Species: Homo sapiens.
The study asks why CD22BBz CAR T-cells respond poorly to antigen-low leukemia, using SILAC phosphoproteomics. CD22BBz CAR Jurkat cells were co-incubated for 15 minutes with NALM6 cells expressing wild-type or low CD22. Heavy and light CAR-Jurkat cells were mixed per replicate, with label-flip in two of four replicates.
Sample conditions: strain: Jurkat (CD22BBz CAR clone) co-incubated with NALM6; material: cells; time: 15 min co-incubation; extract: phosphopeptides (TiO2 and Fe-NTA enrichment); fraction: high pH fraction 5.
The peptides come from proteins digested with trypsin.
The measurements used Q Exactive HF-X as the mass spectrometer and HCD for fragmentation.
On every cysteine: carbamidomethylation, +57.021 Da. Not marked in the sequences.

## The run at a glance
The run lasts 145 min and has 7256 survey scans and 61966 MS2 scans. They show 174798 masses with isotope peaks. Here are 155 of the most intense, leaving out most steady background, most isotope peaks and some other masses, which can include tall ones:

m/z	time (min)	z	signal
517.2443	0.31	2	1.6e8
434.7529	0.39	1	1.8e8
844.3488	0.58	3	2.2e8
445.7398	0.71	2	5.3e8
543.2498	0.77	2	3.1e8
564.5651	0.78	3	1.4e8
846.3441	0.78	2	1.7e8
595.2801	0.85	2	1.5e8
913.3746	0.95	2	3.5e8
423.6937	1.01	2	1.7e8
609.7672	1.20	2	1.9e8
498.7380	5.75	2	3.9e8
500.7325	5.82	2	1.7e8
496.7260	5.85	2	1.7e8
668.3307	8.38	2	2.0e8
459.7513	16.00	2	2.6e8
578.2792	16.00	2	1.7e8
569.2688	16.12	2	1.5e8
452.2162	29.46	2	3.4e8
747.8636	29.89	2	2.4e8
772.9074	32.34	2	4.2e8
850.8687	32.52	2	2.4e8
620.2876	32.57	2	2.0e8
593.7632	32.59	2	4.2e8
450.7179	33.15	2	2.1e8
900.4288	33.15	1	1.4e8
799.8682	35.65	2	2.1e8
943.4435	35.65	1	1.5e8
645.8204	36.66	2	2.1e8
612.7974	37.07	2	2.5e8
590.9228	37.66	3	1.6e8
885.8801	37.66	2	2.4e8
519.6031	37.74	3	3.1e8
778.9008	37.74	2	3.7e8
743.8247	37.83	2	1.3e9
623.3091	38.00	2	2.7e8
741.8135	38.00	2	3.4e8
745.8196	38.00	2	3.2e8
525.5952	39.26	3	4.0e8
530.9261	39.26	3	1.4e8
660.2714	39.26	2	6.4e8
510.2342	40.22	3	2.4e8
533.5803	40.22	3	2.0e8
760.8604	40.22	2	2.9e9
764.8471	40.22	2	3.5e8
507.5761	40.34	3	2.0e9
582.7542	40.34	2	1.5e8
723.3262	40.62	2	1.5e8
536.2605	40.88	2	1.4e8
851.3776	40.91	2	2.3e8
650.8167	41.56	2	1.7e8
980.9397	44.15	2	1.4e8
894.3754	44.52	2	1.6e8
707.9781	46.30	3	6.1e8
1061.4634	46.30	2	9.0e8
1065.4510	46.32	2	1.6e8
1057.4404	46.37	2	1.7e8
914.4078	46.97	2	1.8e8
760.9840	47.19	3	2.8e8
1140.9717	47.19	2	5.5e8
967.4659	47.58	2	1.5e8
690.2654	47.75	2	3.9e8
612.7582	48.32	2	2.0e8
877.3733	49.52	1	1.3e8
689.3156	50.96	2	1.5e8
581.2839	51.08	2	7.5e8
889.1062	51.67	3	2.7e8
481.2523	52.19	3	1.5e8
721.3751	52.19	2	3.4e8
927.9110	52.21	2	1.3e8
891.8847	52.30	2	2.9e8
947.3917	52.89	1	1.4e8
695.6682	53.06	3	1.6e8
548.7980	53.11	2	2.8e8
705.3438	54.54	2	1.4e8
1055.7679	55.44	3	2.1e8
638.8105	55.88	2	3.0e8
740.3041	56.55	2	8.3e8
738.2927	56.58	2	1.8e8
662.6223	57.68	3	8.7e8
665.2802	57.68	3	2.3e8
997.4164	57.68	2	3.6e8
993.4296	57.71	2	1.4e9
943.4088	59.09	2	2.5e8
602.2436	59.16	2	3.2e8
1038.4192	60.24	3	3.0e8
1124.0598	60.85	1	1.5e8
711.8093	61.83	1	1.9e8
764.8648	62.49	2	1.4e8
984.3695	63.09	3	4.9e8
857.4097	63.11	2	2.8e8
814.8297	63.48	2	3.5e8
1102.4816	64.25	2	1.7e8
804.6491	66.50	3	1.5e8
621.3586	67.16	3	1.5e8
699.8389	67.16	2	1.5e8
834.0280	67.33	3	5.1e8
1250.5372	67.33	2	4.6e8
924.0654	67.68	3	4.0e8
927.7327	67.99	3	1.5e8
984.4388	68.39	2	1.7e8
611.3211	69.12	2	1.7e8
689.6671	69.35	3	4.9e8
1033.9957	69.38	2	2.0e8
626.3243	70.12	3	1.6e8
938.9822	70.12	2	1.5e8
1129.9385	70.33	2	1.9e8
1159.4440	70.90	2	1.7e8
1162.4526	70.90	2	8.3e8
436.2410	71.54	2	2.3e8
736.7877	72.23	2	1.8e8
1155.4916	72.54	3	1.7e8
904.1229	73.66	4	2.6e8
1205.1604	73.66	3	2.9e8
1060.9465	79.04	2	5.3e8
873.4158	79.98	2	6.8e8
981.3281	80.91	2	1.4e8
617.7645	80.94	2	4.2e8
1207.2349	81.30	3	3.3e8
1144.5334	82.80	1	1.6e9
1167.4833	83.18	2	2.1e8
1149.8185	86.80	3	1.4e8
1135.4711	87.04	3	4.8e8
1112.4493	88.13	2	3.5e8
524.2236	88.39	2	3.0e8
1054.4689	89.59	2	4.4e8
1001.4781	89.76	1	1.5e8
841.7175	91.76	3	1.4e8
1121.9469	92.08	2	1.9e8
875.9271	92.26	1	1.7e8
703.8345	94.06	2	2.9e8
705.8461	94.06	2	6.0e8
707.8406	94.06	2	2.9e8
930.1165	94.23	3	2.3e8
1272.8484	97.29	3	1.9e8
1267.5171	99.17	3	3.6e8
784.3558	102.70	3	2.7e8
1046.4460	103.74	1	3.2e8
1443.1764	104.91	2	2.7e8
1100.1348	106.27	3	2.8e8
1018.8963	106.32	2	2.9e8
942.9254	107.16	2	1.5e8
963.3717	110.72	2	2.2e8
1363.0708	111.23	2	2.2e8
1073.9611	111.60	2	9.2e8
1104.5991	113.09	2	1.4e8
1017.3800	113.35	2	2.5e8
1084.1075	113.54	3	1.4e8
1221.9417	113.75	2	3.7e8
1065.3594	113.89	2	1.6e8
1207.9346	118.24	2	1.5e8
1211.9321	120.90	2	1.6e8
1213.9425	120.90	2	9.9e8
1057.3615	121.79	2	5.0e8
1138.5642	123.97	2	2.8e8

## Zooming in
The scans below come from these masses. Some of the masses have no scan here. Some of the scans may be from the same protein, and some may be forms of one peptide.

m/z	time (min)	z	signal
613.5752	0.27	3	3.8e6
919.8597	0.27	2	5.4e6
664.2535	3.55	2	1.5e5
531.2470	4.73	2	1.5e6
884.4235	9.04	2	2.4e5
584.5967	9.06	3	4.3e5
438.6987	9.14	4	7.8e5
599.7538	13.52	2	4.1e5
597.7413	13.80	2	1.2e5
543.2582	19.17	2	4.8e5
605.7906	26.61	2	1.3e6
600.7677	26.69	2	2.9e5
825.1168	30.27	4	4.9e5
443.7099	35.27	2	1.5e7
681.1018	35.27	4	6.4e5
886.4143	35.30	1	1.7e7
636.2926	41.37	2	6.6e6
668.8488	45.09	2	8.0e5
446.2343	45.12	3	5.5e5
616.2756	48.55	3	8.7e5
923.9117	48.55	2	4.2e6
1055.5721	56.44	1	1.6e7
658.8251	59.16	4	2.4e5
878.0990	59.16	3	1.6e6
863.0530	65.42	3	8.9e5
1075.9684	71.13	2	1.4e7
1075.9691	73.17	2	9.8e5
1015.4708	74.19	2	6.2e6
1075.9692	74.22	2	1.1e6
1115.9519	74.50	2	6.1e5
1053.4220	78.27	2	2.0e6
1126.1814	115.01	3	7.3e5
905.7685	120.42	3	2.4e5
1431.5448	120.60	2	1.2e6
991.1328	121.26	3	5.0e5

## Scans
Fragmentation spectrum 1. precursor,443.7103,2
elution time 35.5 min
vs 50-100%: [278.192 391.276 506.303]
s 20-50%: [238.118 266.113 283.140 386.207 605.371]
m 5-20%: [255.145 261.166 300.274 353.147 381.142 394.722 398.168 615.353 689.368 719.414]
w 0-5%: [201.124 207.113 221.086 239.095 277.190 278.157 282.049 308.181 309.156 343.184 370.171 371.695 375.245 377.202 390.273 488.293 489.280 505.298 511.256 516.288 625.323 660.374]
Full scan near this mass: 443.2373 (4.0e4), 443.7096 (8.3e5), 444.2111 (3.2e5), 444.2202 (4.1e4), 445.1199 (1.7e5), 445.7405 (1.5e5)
Ion assignments: 278.192: y2; 391.276: y3; 506.303: y4; 605.371: y5; 719.414: y6; 282.049: b2; 261.166: y2-NH3; 488.293: y4-H2O; 489.280: y4-NH3; 283.140: b3-H3PO4; 398.168: b4-H3PO4; 511.256: b5-H3PO4; 394.722: precursor-H3PO4++
First choice: S(+79.97)NVDIPR(+6.02) (confidence 99%)
Source protein: Membrane-associated phosphatidylinositol transfer protein 2 (PITPNM2, Q9BZ72)

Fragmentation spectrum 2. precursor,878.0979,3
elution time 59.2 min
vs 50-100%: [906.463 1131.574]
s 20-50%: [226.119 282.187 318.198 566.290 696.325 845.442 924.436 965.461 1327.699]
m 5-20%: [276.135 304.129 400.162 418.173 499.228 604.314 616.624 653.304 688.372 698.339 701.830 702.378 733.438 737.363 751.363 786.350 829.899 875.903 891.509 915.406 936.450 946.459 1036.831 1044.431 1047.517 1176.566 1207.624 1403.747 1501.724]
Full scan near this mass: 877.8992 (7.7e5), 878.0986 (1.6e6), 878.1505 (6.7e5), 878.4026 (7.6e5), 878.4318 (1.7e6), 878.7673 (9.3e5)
Ion assignments: 282.187: y2; 696.325: y6; 906.463: y8; 1131.574: y10; 566.290: y10++; 1327.699: y12; 786.350: b6; 1044.431: b8; 1176.566: b9; 653.304: b10++; 701.830: b11++; 1501.724: b12; 751.363: b12++; 688.372: b6-H3PO4; 946.459: b8-H3PO4; 1207.624: b10-H3PO4; 604.314: b10-H3PO4++; 1403.747: b12-H3PO4; 702.378: b12-H3PO4++; 845.442: precursor-H3PO4+++; 226.119: internal PQ
First choice: R(+6.02)VS(+79.97)EVEEEK(+4.03)EPVPQPLPSDDTR(+6.02) (confidence 90%)
Source protein: U4/U6.U5 tri-snRNP-associated protein 1 (SART1, O43290)

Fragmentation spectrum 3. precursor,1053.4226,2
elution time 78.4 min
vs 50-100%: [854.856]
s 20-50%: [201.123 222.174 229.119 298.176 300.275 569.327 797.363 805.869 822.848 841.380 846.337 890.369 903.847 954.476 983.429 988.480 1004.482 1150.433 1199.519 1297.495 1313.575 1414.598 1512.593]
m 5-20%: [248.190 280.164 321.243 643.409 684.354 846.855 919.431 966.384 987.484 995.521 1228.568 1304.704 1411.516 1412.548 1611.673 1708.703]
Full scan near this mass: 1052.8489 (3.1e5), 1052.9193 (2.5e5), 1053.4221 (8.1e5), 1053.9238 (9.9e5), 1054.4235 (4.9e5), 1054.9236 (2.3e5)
Ion assignments: 222.174: y2; 321.243: y3; 569.327: y5; 684.354: y6; 966.384: y8; 903.847: y15++; 229.119: b2; 983.429: y9-H3PO4; 1150.433: y10-H3PO4; 1297.495: y11-H3PO4; 1512.593: y13-H3PO4; 1708.703: y15-H3PO4; 854.856: y15-H3PO4++; 890.369: y16-H3PO4++; 201.123: a2; 280.164: internal PVT-H2O; 298.176: internal PVT
First choice: EVAPVTNFS(+79.97)DS(+79.97)DDTM(+15.99)VAK(+4.03) (confidence 98%)
Source protein: G patch domain-containing protein 2-like (GPATCH2L, Q9NWQ4)

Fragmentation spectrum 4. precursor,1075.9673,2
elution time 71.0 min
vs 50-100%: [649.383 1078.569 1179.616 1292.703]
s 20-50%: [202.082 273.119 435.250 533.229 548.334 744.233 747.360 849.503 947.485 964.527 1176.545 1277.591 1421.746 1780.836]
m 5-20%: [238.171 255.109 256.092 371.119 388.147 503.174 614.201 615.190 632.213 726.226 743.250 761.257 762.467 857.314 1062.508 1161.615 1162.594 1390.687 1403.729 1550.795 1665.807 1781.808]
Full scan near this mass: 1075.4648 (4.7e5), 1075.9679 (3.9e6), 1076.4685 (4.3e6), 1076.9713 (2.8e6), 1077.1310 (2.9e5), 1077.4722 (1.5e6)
Ion assignments: 238.171: y2; 533.229: y4; 747.360: y6; 947.485: y8; 1062.508: y9; 1176.545: y10; 1277.591: y11; 1390.687: y12; 202.082: b2; 273.119: b3; 388.147: b4; 503.174: b5; 632.213: b6; 761.257: b7; 435.250: y4-H3PO4; 548.334: y5-H3PO4; 649.383: y6-H3PO4; 762.467: y7-H3PO4; 849.503: y8-H3PO4; 964.527: y9-H3PO4; 1078.569: y10-H3PO4; 1179.616: y11-H3PO4; 1292.703: y12-H3PO4; 1421.746: y13-H3PO4; 1550.795: y14-H3PO4; 1665.807: y15-H3PO4; 1780.836: y16-H3PO4; 255.109: b3-H2O; 256.092: b3-NH3; 371.119: b4-NH3; 614.201: b6-H2O; 615.190: b6-NH3; 743.250: b7-H2O; 744.233: b7-NH3; 857.314: b8-NH3
First choice: NSADDEELTNDSLTLS(+79.97)QSK(+4.03) (confidence 70%); else NSADDEELTNDSLTLSQS(+79.97)K(+4.03) (confidence 25%)
Source protein: PHD finger protein 14 (PHF14, O94880)

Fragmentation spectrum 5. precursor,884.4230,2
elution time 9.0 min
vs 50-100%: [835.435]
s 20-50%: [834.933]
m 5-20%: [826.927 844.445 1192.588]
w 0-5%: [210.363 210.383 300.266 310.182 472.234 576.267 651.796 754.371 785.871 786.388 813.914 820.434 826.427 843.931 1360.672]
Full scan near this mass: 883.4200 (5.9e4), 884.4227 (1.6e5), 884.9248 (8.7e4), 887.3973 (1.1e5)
Ion assignments: 310.182: y2; 576.267: b4; 1192.588: b9; 820.434: y6-NH3; 754.371: y12-H3PO4++; 1360.672: b11-H3PO4; 835.435: precursor-H3PO4++
First choice: R(+6.02)S(+79.97)FVPEEEK(+4.03)HEER(+6.02) (confidence 70%)
Source protein: PHD finger protein 14 (PHF14, O94880), if the peptide is right

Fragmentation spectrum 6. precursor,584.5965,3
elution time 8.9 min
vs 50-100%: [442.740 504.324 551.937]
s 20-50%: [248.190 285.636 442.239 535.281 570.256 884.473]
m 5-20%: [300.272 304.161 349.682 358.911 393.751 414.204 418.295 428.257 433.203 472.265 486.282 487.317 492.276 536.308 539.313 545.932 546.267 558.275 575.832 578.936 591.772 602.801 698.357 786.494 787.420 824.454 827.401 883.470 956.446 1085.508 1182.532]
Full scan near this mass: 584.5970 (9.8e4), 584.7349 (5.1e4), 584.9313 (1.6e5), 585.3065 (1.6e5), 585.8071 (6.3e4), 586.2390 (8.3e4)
Ion assignments: 304.161: y2; 433.203: y3; 570.256: y4; 285.636: y4++; 698.357: y5; 349.682: y5++; 827.401: y6; 414.204: y6++; 956.446: y7; 1182.532: b9; 591.772: b9++; 472.265: b4-H3PO4; 551.937: precursor-H3PO4+++
First choice: RS(+79.97)FVPEEEKHEER (confidence 99%)
Source protein: PHD finger protein 14 (PHF14, O94880)

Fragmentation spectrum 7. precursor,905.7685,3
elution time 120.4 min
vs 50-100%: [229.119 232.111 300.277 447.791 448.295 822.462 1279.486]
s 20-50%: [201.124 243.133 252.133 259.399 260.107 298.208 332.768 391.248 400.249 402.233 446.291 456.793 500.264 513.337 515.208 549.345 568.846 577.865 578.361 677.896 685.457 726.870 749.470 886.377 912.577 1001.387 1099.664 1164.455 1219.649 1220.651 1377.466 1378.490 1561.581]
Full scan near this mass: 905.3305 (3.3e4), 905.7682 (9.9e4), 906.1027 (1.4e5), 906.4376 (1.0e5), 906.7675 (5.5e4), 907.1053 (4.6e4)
Ion assignments: 298.208: y2; 500.264: y4; 1377.466: y11; 1561.581: y13; 400.249: b8++; 912.577: b9; 456.793: b9++; 513.337: b10++; 577.865: b11++; 886.377: y8-H3PO4; 1001.387: y9-H3PO4; 1164.455: y10-H3PO4; 1279.486: y11-H3PO4; 391.248: b8-H2O++; 447.791: b9-H2O++; 568.846: b11-H2O++
First choice: QVK(+4.03)PLAASLLEALDYDSS(+79.97)DDSDFK(+4.03) (confidence 50%); else QVK(+4.03)PLAASLLEALDYDS(+79.97)SDDSDFK(+4.03) (confidence 35%)
Source protein: PHD finger protein 14 (PHF14, O94880)

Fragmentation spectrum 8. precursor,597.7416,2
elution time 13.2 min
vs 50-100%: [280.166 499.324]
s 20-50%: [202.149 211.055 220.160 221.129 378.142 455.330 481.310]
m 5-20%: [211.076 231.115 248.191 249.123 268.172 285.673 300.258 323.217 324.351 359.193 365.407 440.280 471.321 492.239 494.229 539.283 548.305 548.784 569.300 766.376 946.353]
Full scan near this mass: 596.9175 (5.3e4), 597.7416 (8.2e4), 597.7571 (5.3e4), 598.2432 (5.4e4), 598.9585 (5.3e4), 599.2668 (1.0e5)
Ion assignments: 359.193: y3; 946.353: y8; 249.123: b2; 231.115: b2-H2O; 221.129: a2
First choice: FTATM(+15.99)ST(+79.97)PDK (confidence 30%); else FTATM(+15.99)S(+79.97)TPDK (confidence 20%); else FTAT(+79.97)M(+15.99)STPDK (confidence 10%)
Source protein: Protein lin-9 homolog (LIN9, Q5TKA1), if the peptide is right

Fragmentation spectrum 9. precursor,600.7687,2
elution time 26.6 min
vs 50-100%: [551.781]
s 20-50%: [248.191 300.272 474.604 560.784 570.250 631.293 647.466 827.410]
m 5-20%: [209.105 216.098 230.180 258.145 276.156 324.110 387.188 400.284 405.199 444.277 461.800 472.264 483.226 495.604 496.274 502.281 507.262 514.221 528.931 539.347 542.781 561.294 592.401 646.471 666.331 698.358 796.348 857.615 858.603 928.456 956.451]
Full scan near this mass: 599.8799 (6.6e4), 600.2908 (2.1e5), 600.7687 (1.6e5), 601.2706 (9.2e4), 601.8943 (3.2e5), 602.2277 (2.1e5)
Ion assignments: 276.156: y2; 405.199: y3; 631.293: y5; 324.110: b2; 570.250: b4; 796.348: b6; 258.145: y2-H2O; 387.188: y3-H2O; 472.264: b4-H3PO4; 698.358: b6-H3PO4; 827.410: b7-H3PO4; 956.451: b8-H3PO4; 551.781: precursor-H3PO4++
First choice: RS(+79.97)FVPEEEK (confidence 99%)
Source protein: PHD finger protein 14 (PHF14, O94880)

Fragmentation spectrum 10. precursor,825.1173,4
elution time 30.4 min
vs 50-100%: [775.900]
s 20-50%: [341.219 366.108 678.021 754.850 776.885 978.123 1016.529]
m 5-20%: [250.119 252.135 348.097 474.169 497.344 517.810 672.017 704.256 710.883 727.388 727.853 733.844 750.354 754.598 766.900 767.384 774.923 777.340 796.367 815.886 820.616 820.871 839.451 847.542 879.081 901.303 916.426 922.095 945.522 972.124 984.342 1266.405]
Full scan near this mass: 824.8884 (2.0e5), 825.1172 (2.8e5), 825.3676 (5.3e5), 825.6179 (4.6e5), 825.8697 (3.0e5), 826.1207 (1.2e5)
Ion assignments: 341.219: y3; 517.810: y10++; 710.883: y14++; 774.923: y15++; 839.451: y16++; 1016.529: y19++; 678.021: y19+++; 879.081: y24+++; 922.095: y25+++; 978.123: y27+++; 733.844: y27++++; 366.108: b3; 1266.405: b11; 348.097: b3-H2O; 820.616: precursor-H2O++++; 820.871: precursor-H2O++++ isotope
First choice: PST(+79.97)PAEEDEDDPEQEKEAGEPGRPGTKPPK (confidence 55%); else PS(+79.97)TPAEEDEDDPEQEKEAGEPGRPGTKPPK (confidence 30%)
Source protein: Histone-lysine N-methyltransferase SETD1A (SETD1A, O15047)

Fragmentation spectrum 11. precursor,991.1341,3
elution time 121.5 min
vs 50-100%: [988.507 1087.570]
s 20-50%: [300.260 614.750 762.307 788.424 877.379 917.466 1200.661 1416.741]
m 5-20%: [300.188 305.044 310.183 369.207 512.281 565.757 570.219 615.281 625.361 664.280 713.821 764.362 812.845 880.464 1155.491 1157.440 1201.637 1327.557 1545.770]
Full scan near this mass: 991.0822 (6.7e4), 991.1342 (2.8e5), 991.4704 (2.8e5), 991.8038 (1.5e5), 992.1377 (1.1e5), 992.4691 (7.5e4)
Ion assignments: 310.183: y2; 512.281: y4; 625.361: y5; 788.424: y6; 917.466: y7; 988.507: y8; 1087.570: y9; 1200.661: y10; 1416.741: y12; 1545.770: y13; 300.188: b2; 1157.440: b9; 614.750: b10++; 1327.557: b11; 664.280: b11++; 713.821: b12++; 369.207: b3-H3PO4; 762.307: b6-H3PO4; 570.219: b9-H2O++; 565.757: b10-H3PO4++; 615.281: b11-H3PO4++; 812.845: b14-H2O++; 877.379: b15-H2O++
First choice: R(+6.02)HS(+79.97)PES(+79.97)PSIAVVESELVAEYITTER(+6.02) (confidence 95%)
Source protein: BRCA2-interacting transcriptional repressor EMSY (EMSY, Q7Z589)

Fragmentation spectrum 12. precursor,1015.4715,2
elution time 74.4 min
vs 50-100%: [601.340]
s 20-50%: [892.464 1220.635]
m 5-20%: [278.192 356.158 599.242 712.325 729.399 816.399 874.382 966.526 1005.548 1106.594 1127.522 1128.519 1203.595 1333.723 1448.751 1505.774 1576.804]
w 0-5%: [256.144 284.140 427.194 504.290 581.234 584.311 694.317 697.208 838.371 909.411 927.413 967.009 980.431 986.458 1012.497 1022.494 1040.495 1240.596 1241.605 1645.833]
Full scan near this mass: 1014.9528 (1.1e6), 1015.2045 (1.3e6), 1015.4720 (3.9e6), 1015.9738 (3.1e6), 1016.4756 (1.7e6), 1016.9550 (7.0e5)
Ion assignments: 278.192: y2; 504.290: y4; 601.340: y5; 729.399: y6; 892.464: y7; 1005.548: y8; 1106.594: y9; 1220.635: y10; 1333.723: y11; 1448.751: y12; 1505.774: y13; 1576.804: y14; 584.311: y5-NH3; 1645.833: y15-H3PO4; 356.158: b4-H3PO4; 427.194: b5-H3PO4; 599.242: b7-H3PO4; 712.325: b8-H3PO4; 927.413: b10-H3PO4; 1040.495: b11-H3PO4
First choice: ASQS(+79.97)AGDINTIYQPPEPR(+6.02) (confidence 65%); else AS(+79.97)QSAGDINTIYQPPEPR(+6.02) (confidence 30%)
Source protein: Mitogen-activated protein kinase kinase kinase 3 (MAP3K3, Q99759)

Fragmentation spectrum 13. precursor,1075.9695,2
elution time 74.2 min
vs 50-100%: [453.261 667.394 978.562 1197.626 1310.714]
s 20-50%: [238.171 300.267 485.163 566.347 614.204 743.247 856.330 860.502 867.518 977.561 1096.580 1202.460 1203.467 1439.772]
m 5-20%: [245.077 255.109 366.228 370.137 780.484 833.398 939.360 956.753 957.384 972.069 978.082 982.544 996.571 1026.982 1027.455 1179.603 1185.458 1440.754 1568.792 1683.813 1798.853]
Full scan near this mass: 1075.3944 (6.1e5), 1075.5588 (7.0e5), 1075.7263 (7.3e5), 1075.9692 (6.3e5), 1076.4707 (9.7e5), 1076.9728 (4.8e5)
Ion assignments: 238.171: y2; 366.228: y3; 453.261: y4; 566.347: y5; 667.394: y6; 780.484: y7; 867.518: y8; 982.544: y9; 1096.580: y10; 1197.626: y11; 1310.714: y12; 1439.772: y13; 1568.792: y14; 1683.813: y15; 1798.853: y16; 1179.603: y11-H2O; 255.109: b3-H3PO4; 370.137: b4-H3PO4; 485.163: b5-H3PO4; 614.204: b6-H3PO4; 743.247: b7-H3PO4; 856.330: b8-H3PO4; 957.384: b9-H3PO4; 1026.982: precursor-H3PO4++; 245.077: internal DE
First choice: NS(+79.97)ADDEELTNDSLTLSQSK(+4.03) (confidence 99%)
Source protein: PHD finger protein 14 (PHF14, O94880)

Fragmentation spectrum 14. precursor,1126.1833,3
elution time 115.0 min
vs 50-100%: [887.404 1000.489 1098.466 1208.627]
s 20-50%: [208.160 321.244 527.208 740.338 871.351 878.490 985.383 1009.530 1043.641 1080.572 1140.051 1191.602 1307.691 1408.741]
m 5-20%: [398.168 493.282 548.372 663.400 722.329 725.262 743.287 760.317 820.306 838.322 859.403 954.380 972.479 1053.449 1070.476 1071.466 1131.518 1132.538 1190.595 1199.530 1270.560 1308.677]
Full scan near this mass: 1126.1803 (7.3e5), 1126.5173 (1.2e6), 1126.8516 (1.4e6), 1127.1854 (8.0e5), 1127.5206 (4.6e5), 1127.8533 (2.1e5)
Ion assignments: 208.160: y2; 321.244: y3; 548.372: y5; 663.400: y6; 878.490: y8; 1009.530: y9; 1080.572: y10; 1208.627: y11; 1307.691: y12; 1408.741: y13; 1140.051: y22++; 838.322: b7; 985.383: b8; 1098.466: b9; 1191.602: y11-NH3; 740.338: b7-H3PO4; 820.306: b7-H2O; 887.404: b8-H3PO4; 1000.489: b9-H3PO4; 1070.476: a9; 398.168: internal PDGGA; 527.208: internal PDGGAE
First choice: AFS(+79.97)HDSIFIPDGGAESEQTVQAMSQDNILGK(+4.03) (confidence 75%); else AFSHDS(+79.97)IFIPDGGAESEQTVQAMSQDNILGK(+4.03) (confidence 10%)
Source protein: Capping protein-inhibiting regulator of actin dynamics (CRACD, Q6ZU35)

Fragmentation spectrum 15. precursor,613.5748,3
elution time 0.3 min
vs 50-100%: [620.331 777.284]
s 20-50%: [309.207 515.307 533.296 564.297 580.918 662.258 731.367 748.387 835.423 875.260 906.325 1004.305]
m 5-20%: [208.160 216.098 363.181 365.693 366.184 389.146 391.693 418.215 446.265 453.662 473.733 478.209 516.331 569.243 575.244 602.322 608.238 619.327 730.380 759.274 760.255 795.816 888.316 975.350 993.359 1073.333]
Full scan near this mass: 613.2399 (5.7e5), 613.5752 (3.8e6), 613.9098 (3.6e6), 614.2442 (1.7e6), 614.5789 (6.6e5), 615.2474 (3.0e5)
Ion assignments: 208.160: y2; 309.207: y3; 446.265: y4; 533.296: y5; 620.331: y6; 748.387: y7; 835.423: y8; 418.215: y8++; 363.181: b3; 478.209: b4; 875.260: b7; 1004.305: b8; 602.322: y6-H2O; 730.380: y7-H2O; 731.367: y7-NH3; 365.693: y7-H2O++; 366.184: y7-NH3++; 473.733: y9-H2O++; 662.258: b6-H3PO4; 777.284: b7-H3PO4; 389.146: b7-H3PO4++; 906.325: b8-H3PO4; 453.662: b8-H3PO4++; 993.359: b9-H3PO4; 1073.333: b9-H2O; 795.816: b15-H3PO4++; 580.918: precursor-H3PO4+++; 216.098: internal SQ
First choice: K(+4.03)DDDS(+79.97)DDESQSSHTGK(+4.03) (confidence 99%)
Source protein: E3 UFM1-protein ligase 1 (UFL1, O94874)

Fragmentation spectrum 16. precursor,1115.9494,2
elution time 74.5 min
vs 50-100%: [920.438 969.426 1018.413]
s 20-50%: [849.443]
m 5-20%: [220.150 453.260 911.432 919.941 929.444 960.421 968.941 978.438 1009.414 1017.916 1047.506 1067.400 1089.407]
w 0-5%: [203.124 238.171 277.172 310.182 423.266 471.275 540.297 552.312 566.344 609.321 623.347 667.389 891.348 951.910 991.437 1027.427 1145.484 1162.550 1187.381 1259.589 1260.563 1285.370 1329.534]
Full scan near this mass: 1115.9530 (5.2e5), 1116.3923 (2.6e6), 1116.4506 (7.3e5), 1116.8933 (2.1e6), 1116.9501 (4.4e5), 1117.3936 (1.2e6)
Ion assignments: 238.171: y2; 453.260: y4; 566.344: y5; 667.389: y6; 1259.589: y11-H2O; 1260.563: y11-NH3
First choice: NS(+79.97)ADDEELTNDS(+79.97)LTLSQSK(+4.03) (confidence 40%); else NSADDEELT(+79.97)NDS(+79.97)LTLSQSK(+4.03) (confidence 10%); else NS(+79.97)ADDEELT(+79.97)NDSLTLSQSK(+4.03) (confidence 5%)
Source protein: PHD finger protein 14 (PHF14, O94880), if the peptide is right

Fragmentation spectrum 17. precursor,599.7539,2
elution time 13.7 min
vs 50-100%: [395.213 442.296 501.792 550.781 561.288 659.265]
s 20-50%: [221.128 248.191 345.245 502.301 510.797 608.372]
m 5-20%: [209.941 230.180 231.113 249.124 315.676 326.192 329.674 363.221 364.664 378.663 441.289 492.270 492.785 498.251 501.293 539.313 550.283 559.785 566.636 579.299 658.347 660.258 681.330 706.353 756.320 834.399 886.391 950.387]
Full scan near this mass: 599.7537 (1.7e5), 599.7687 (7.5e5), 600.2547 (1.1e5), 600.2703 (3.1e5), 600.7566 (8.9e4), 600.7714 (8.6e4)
Ion assignments: no ion series assigned
First choice: no reliable match

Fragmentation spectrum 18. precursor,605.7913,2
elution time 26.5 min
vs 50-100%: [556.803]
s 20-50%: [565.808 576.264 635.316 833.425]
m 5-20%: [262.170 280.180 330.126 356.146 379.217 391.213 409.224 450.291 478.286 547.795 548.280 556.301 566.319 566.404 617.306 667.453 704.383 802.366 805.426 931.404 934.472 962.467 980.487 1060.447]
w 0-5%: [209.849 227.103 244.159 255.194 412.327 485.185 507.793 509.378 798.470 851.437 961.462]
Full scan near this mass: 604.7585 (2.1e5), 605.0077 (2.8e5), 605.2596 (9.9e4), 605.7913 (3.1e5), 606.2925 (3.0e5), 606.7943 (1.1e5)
Ion assignments: 280.180: y2; 409.224: y3; 635.316: y5; 330.126: b2; 576.264: b4; 802.366: b6; 931.404: b7; 1060.447: b8; 262.170: y2-H2O; 391.213: y3-H2O; 617.306: y5-H2O; 379.217: b3-H3PO4; 478.286: b4-H3PO4; 704.383: b6-H3PO4; 833.425: b7-H3PO4; 962.467: b8-H3PO4; 556.803: precursor-H3PO4++; 227.103: internal PE; 356.146: internal PEE; 485.185: internal PEEE
First choice: R(+6.02)S(+79.97)FVPEEEK(+4.03) (confidence 99%)
Source protein: PHD finger protein 14 (PHF14, O94880)

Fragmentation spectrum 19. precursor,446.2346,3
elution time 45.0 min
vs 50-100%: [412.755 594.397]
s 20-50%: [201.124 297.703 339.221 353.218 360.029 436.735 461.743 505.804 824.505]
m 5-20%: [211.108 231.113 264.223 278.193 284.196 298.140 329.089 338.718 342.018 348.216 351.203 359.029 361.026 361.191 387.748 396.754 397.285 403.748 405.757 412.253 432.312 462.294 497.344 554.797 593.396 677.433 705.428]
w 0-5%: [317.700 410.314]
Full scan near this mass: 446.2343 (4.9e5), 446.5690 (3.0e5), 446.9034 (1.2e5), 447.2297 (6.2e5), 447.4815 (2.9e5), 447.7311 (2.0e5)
Ion assignments: 278.193: y2; 410.314: y3; 497.344: y4; 594.397: y5; 297.703: y5++; 461.743: y7++; 554.797: y9++; 677.433: y6-H3PO4; 339.221: y6-H3PO4++; 824.505: y7-H3PO4; 412.755: y7-H3PO4++; 462.294: y8-H3PO4++; 505.804: y9-H3PO4++; 211.108: b2-H2O; 298.140: b3-H2O; 201.124: a2; 329.089: internal FT(+79.97)
First choice: EVSVFT(+79.97)PSK(+4.03)PR(+6.02) (confidence 99%)
Source protein: Membrane-associated phosphatidylinositol transfer protein 2 (PITPNM2, Q9BZ72)

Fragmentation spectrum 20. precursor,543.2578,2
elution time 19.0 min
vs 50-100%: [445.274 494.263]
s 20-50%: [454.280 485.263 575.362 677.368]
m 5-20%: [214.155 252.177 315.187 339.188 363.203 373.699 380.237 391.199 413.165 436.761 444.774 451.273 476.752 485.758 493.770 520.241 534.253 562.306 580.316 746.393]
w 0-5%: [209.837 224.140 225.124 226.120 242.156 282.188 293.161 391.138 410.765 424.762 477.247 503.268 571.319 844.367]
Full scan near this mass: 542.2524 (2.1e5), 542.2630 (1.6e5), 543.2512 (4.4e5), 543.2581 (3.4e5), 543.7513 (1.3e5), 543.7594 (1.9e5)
Ion assignments: 252.177: y2; 380.237: y3; 451.273: y4; 580.316: y5; 677.368: y6; 339.188: y6++; 844.367: y7; 562.306: y5-H2O; 746.393: y7-H3PO4; 373.699: y7-H3PO4++; 224.140: b2-H2O; 225.124: b2-NH3; 391.138: b3-H2O; 214.155: a2; 534.253: precursor-H2O++
First choice: QLS(+79.97)PEAQAR(+6.02) (confidence 99%)
Source protein: PHD finger protein 14 (PHF14, O94880)

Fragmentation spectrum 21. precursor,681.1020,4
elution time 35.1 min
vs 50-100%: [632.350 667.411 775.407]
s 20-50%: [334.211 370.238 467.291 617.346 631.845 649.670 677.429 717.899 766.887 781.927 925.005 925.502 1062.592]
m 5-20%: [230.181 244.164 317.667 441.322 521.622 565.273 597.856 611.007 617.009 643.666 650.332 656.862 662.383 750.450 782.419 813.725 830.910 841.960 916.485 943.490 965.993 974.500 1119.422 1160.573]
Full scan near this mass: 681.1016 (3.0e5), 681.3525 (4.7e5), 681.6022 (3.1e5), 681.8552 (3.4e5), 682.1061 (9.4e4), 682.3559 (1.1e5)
Ion assignments: 441.322: y4; 667.411: y6; 334.211: y6++; 1160.573: y10; 649.670: y17+++; 230.181: b2; 565.273: b5; 775.407: b7; 943.490: b9; 750.450: y7-H3PO4; 1062.592: y10-H3PO4; 597.856: y11-H3PO4++; 662.383: y12-H3PO4++; 766.887: y13-NH3++; 830.910: y14-NH3++; 925.005: y17-H3PO4++; 370.238: b4-H3PO4; 467.291: b5-H3PO4; 677.429: b7-H3PO4; 925.502: y17-H3PO4++ isotope
First choice: K(+4.03)PAS(+79.97)PPLPATQQEK(+4.03)PSQT(+79.97)PEAGR(+6.02)K(+4.03) (confidence 80%); else K(+4.03)PAS(+79.97)PPLPATQQEK(+4.03)PS(+79.97)QTPEAGR(+6.02)K(+4.03) (confidence 5%)
Source protein: Capping protein-inhibiting regulator of actin dynamics (CRACD, Q6ZU35)

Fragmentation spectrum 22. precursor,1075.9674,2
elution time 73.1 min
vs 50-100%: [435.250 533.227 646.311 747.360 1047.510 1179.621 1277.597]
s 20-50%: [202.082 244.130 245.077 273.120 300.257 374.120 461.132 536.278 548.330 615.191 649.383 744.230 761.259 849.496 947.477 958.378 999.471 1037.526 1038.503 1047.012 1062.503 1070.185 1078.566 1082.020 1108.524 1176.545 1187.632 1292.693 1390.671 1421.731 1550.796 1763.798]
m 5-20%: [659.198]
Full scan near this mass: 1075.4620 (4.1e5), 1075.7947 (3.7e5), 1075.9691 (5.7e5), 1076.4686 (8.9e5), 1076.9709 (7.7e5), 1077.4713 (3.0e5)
Ion assignments: 533.227: y4; 646.311: y5; 747.360: y6; 947.477: y8; 1062.503: y9; 1176.545: y10; 1277.597: y11; 1390.671: y12; 1763.798: y15; 202.082: b2; 273.120: b3; 761.259: b7; 435.250: y4-H3PO4; 548.330: y5-H3PO4; 649.383: y6-H3PO4; 849.496: y8-H3PO4; 1078.566: y10-H3PO4; 1179.621: y11-H3PO4; 1292.693: y12-H3PO4; 1421.731: y13-H3PO4; 1550.796: y14-H3PO4; 615.191: b6-NH3; 744.230: b7-NH3; 245.077: internal DE; 374.120: internal DEE
First choice: NSADDEELTNDSLTLSQS(+79.97)K(+4.03) (confidence 95%)
Source protein: PHD finger protein 14 (PHF14, O94880)

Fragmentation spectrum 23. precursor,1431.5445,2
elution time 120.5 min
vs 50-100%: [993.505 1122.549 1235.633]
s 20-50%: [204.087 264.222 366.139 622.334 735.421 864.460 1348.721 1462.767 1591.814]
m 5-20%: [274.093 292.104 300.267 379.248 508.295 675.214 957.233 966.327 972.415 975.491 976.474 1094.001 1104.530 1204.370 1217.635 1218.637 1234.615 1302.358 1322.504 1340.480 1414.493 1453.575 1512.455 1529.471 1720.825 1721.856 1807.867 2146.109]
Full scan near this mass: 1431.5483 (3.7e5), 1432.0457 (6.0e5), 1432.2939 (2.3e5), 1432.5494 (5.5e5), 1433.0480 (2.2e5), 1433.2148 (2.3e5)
Ion assignments: 264.222: y2; 379.248: y3; 508.295: y4; 622.334: y5; 735.421: y6; 864.460: y7; 993.505: y8; 1122.549: y9; 1235.633: y10; 1348.721: y11; 1462.767: y12; 1591.814: y13; 1720.825: y14; 1807.867: y15; 975.491: y8-H2O; 976.474: y8-NH3; 1104.530: y9-H2O; 1217.635: y10-H2O; 675.214: b7-H3PO4; 957.233: b9-H3PO4; 1302.358: b12-H3PO4; 1529.471: b14-H3PO4; 1218.637: y10-H2O isotope
First choice: DS(+79.97)GEGSCS(+79.97)DSEENILEEELNEDIK(+4.03) (confidence 35%); else DS(+79.97)GEGS(+79.97)CSDSEENILEEELNEDIK(+4.03) (confidence 35%); else DSGEGS(+79.97)CS(+79.97)DSEENILEEELNEDIK(+4.03) (confidence 25%)
Source protein: PHD finger protein 14 (PHF14, O94880)

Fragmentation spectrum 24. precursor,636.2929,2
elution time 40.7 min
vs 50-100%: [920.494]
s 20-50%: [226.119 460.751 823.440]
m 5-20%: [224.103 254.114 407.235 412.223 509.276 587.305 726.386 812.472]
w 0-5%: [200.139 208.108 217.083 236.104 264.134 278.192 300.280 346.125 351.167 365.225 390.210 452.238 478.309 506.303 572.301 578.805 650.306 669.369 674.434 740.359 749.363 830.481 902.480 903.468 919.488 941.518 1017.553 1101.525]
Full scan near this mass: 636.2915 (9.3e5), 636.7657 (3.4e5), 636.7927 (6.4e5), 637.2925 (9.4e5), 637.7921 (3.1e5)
Ion assignments: 407.235: y3; 506.303: y4; 669.369: y5; 726.386: y6; 823.440: y7; 412.223: y7++; 920.494: y8; 460.751: y8++; 1017.553: y9; 509.276: y9++; 390.210: y3-NH3; 902.480: y8-H2O; 903.468: y8-NH3; 452.238: y8-NH3++; 254.114: b3-H3PO4; 351.167: b4-H3PO4; 587.305: precursor-H3PO4++
First choice: SS(+79.97)PPPGYVPER(+6.02) (confidence 65%); else S(+79.97)SPPPGYVPER(+6.02) (confidence 35%)
Source protein: Mitogen-activated protein kinase kinase kinase 3 (MAP3K3, Q99759)

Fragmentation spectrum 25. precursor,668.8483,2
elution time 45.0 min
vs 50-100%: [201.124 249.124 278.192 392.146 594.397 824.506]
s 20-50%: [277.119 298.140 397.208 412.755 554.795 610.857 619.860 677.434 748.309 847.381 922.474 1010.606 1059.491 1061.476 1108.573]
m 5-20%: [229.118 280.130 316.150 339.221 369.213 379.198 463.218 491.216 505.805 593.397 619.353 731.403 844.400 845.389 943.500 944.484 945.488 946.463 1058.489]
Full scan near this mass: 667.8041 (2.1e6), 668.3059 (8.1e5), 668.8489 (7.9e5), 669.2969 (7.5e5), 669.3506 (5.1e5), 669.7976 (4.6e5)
Same neutral mass as scan 19, in a different charge state and at about the same time. Recurring here: that scan's y2, y5 and y9++.
Ion assignments: 278.192: y2; 594.397: y5; 922.474: y7; 1108.573: y9; 554.795: y9++; 229.118: b2; 316.150: b3; 1059.491: b9; 677.434: y6-H3PO4; 339.221: y6-H3PO4++; 379.198: y6-H2O++; 824.506: y7-H3PO4; 412.755: y7-H3PO4++; 1010.606: y9-H3PO4; 505.805: y9-H3PO4++; 298.140: b3-H2O; 397.208: b4-H2O; 201.124: a2; 619.860: precursor-H3PO4++
First choice: EVSVFT(+79.97)PSK(+4.03)PR(+6.02) (confidence 99%)
Source protein: Membrane-associated phosphatidylinositol transfer protein 2 (PITPNM2, Q9BZ72)

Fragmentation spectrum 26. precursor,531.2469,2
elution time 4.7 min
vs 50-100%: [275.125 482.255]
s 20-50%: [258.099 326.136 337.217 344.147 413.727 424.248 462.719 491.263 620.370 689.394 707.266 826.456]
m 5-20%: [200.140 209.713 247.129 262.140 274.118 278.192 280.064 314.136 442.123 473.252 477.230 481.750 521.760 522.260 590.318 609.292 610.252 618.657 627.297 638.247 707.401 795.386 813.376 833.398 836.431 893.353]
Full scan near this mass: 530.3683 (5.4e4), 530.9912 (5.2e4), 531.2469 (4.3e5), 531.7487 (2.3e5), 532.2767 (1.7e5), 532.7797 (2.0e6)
Ion assignments: 337.217: y2; 424.248: y3; 620.370: y5; 462.719: y7++; 275.125: b2; 442.123: b3; 638.247: b5; 689.394: y6-H3PO4; 826.456: y7-H3PO4; 413.727: y7-H3PO4++; 344.147: b3-H3PO4; 627.297: b6-H3PO4; 707.266: b6-H2O; 813.376: b7-H3PO4; 893.353: b7-H2O; 247.129: a2; 610.252: a5; 482.255: precursor-H3PO4++; 274.118: internal SW
First choice: HHS(+79.97)PVSWK(+4.03) (confidence 99%)
Source protein: DNA dC->dU-editing enzyme APOBEC-3F (APOBEC3F, Q8IUX4)

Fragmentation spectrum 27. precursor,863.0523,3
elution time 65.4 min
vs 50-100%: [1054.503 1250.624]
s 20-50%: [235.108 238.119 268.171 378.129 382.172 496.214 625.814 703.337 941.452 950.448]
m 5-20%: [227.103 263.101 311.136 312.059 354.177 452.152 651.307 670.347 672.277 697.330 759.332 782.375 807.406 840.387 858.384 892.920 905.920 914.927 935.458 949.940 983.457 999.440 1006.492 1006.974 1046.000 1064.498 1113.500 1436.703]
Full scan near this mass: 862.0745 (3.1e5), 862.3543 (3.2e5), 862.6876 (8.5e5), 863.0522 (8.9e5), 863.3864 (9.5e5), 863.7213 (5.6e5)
Ion assignments: 268.171: y2; 670.347: y6; 807.406: y7; 935.458: y8; 1006.492: y9; 1250.624: y11; 625.814: y11++; 1436.703: y13; 941.452: y17++; 1054.503: y19++; 312.059: b3; 1046.000: y19-NH3++; 311.136: b4-H3PO4; 382.172: b5-H3PO4; 227.103: internal PE
First choice: SGS(+79.97)PAPETTNESVPFAQHSSLDSR(+6.02) (confidence 70%); else S(+79.97)GSPAPETTNESVPFAQHSSLDSR(+6.02) (confidence 20%)
Source protein: Histone-lysine N-methyltransferase SETD1A (SETD1A, O15047)

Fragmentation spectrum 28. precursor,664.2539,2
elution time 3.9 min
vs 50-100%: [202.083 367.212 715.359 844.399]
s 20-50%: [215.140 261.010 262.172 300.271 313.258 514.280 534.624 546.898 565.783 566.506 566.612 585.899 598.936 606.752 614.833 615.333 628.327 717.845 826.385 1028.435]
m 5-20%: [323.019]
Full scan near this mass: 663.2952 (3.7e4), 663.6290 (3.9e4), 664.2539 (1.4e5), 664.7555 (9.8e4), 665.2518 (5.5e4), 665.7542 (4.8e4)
Ion assignments: 367.212: y3; 514.280: y4; 628.327: y5; 715.359: y6; 844.399: y7; 202.083: b2; 262.172: y2-H2O; 826.385: y7-H2O; 1028.435: y9-H3PO4
First choice: SNS(+79.97)DESNFSEK(+4.03) (confidence 98%)
Source protein: B-cell lymphoma/leukemia 10 (BCL10, O95999)

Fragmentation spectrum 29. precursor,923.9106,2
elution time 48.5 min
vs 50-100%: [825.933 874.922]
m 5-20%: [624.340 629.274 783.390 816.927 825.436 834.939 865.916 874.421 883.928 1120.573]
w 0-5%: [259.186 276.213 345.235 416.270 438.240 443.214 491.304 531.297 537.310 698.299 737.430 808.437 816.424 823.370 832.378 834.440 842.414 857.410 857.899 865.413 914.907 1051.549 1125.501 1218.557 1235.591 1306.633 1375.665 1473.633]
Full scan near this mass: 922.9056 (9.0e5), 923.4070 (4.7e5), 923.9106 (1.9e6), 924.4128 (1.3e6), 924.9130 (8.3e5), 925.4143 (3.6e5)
Ion assignments: 438.240: y3; 537.310: y4; 624.340: y5; 737.430: y6; 1051.549: y9; 1218.557: y10; 276.213: b2; 443.214: b3; 629.274: b5; 1120.573: y10-H3PO4; 1235.591: y11-H3PO4; 1306.633: y12-H3PO4; 1473.633: y13-H3PO4; 259.186: b2-NH3; 345.235: b3-H3PO4; 416.270: b4-H3PO4; 531.297: b5-H3PO4; 698.299: b6-H3PO4; 1125.501: b10-H3PO4; 874.922: precursor-H3PO4++; 914.907: precursor-H2O++
First choice: LR(+6.02)S(+79.97)ADS(+79.97)ENALSVQER(+6.02) (confidence 99%)
Source protein: Mitogen-activated protein kinase kinase kinase 3 (MAP3K3, Q99759)

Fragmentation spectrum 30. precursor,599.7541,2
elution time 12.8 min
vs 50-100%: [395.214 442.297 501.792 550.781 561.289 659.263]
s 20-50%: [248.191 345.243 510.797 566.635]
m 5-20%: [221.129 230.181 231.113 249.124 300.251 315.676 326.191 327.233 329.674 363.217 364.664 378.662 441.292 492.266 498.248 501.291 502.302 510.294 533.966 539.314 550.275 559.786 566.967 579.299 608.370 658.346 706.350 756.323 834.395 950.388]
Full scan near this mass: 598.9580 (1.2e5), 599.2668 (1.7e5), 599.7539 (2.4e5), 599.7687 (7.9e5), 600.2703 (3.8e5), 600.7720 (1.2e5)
Ion assignments: no ion series assigned
First choice: unknown

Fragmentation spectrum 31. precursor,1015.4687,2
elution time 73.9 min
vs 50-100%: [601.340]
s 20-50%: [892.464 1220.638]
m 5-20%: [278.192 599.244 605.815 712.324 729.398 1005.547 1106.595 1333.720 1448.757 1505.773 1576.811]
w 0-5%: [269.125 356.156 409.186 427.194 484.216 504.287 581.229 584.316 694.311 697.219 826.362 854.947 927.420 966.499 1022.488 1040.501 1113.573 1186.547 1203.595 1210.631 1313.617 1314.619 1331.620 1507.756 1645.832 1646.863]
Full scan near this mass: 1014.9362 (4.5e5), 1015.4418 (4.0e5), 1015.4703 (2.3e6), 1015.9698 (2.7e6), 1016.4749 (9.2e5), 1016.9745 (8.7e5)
Ion assignments: 278.192: y2; 504.287: y4; 601.340: y5; 729.398: y6; 892.464: y7; 1005.547: y8; 1106.595: y9; 1220.638: y10; 1333.720: y11; 1448.757: y12; 1505.773: y13; 1576.811: y14; 697.219: b7; 584.316: y5-NH3; 1645.832: y15-H3PO4; 269.125: b3-H2O; 356.156: b4-H3PO4; 427.194: b5-H3PO4; 484.216: b6-H3PO4; 599.244: b7-H3PO4; 712.324: b8-H3PO4; 826.362: b9-H3PO4; 927.420: b10-H3PO4; 1040.501: b11-H3PO4; 1331.620: b13-H3PO4
First choice: ASQS(+79.97)AGDINTIYQPPEPR(+6.02) (confidence 60%); else AS(+79.97)QSAGDINTIYQPPEPR(+6.02) (confidence 35%)
Source protein: Mitogen-activated protein kinase kinase kinase 3 (MAP3K3, Q99759)

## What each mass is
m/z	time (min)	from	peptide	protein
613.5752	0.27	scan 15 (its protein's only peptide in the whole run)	K(+4.03)DDDS(+79.97)DDESQSSHTGK(+4.03)	UFL1 (rests on one peptide)
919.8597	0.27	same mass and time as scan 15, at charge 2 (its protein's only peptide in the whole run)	K(+4.03)DDDS(+79.97)DDESQSSHTGK(+4.03)	UFL1 (rests on one peptide)
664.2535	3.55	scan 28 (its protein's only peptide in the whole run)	SNS(+79.97)DESNFSEK(+4.03)	BCL10 (rests on one peptide)
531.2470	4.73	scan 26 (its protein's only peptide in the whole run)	HHS(+79.97)PVSWK(+4.03)	APOBEC3F (rests on one peptide)
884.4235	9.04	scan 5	R(+6.02)S(+79.97)FVPEEEK(+4.03)HEER(+6.02) (uncertain)	PHF14, if the peptide is right
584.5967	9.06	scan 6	RS(+79.97)FVPEEEKHEER	PHF14
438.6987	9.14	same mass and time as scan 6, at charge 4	RS(+79.97)FVPEEEKHEER	PHF14
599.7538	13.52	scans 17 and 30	unassigned	-
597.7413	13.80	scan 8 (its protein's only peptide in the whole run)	FTATM(+15.99)ST(+79.97)PDK (only a guess)	LIN9, if the peptide is right (rests on one peptide)
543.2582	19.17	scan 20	QLS(+79.97)PEAQAR(+6.02)	PHF14
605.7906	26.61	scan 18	R(+6.02)S(+79.97)FVPEEEK(+4.03)	PHF14
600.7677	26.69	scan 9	RS(+79.97)FVPEEEK	PHF14
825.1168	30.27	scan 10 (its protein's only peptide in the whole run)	PST(+79.97)PAEEDEDDPEQEKEAGEPGRPGTKPPK (site uncertain)	SETD1A (rests on one peptide)
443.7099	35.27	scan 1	S(+79.97)NVDIPR(+6.02)	PITPNM2
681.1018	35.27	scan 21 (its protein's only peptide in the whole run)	K(+4.03)PAS(+79.97)PPLPATQQEK(+4.03)PSQT(+79.97)PEAGR(+6.02)K(+4.03) (site uncertain)	CRACD (rests on one peptide)
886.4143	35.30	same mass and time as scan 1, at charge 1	S(+79.97)NVDIPR(+6.02)	PITPNM2
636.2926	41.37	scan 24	SS(+79.97)PPPGYVPER(+6.02) (site uncertain)	MAP3K3
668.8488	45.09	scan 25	EVSVFT(+79.97)PSK(+4.03)PR(+6.02)	PITPNM2
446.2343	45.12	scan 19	EVSVFT(+79.97)PSK(+4.03)PR(+6.02)	PITPNM2
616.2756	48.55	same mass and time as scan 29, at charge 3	LR(+6.02)S(+79.97)ADS(+79.97)ENALSVQER(+6.02)	MAP3K3
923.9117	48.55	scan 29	LR(+6.02)S(+79.97)ADS(+79.97)ENALSVQER(+6.02)	MAP3K3
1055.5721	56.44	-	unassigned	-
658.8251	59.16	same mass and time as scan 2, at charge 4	R(+6.02)VS(+79.97)EVEEEK(+4.03)EPVPQPLPSDDTR(+6.02)	SART1
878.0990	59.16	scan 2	R(+6.02)VS(+79.97)EVEEEK(+4.03)EPVPQPLPSDDTR(+6.02)	SART1
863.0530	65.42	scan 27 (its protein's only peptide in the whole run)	SGS(+79.97)PAPETTNESVPFAQHSSLDSR(+6.02) (site uncertain)	SETD1A (rests on one peptide)
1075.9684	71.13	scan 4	NSADDEELTNDSLTLS(+79.97)QSK(+4.03) (site uncertain)	PHF14
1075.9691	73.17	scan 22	NSADDEELTNDSLTLSQS(+79.97)K(+4.03)	PHF14
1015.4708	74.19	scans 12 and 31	ASQS(+79.97)AGDINTIYQPPEPR(+6.02) (site uncertain)	MAP3K3
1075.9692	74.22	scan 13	NS(+79.97)ADDEELTNDSLTLSQSK(+4.03)	PHF14
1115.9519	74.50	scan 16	NS(+79.97)ADDEELTNDS(+79.97)LTLSQSK(+4.03) (only a guess)	PHF14, if the peptide is right
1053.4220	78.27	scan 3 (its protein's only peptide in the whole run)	EVAPVTNFS(+79.97)DS(+79.97)DDTM(+15.99)VAK(+4.03)	GPATCH2L (rests on one peptide)
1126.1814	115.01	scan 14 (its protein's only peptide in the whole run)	AFS(+79.97)HDSIFIPDGGAESEQTVQAMSQDNILGK(+4.03) (site uncertain)	CRACD (rests on one peptide)
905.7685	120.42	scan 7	QVK(+4.03)PLAASLLEALDYDSS(+79.97)DDSDFK(+4.03) (site uncertain)	PHF14
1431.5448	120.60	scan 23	DS(+79.97)GEGSCS(+79.97)DSEENILEEELNEDIK(+4.03) (site uncertain)	PHF14
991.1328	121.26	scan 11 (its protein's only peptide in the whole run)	R(+6.02)HS(+79.97)PES(+79.97)PSIAVVESELVAEYITTER(+6.02)	EMSY (rests on one peptide)

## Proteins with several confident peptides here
- Scans 1, 19 and 25: 2 peptides of Membrane-associated phosphatidylinositol transfer protein 2 (PITPNM2, Q9BZ72). These scans cover residues 644-650 and 976-986 of its 1349 residues.
- Scans 4, 6, 7, 9, 13, 18, 20, 22 and 23: 6 peptides of PHD finger protein 14 (PHF14, O94880). These scans cover residues 9-32, 52-75, 279-297, 528-536 and 834-846 of its 948 residues. Scans 5 and 16 may belong here too.
- Scans 10 and 27: 2 peptides of Histone-lysine N-methyltransferase SETD1A (SETD1A, O15047). These scans cover residues 468-491 and 914-943 of its 1707 residues.
- Scans 12, 24, 29 and 31: 3 peptides of Mitogen-activated protein kinase kinase kinase 3 (MAP3K3, Q99759). These scans cover residues 144-161, 175-185 and 335-349 of its 626 residues.
- Scans 14 and 21: 2 peptides of Capping protein-inhibiting regulator of actin dynamics (CRACD, Q6ZU35). These scans cover residues 5-35 and 1039-1062 of its 1233 residues.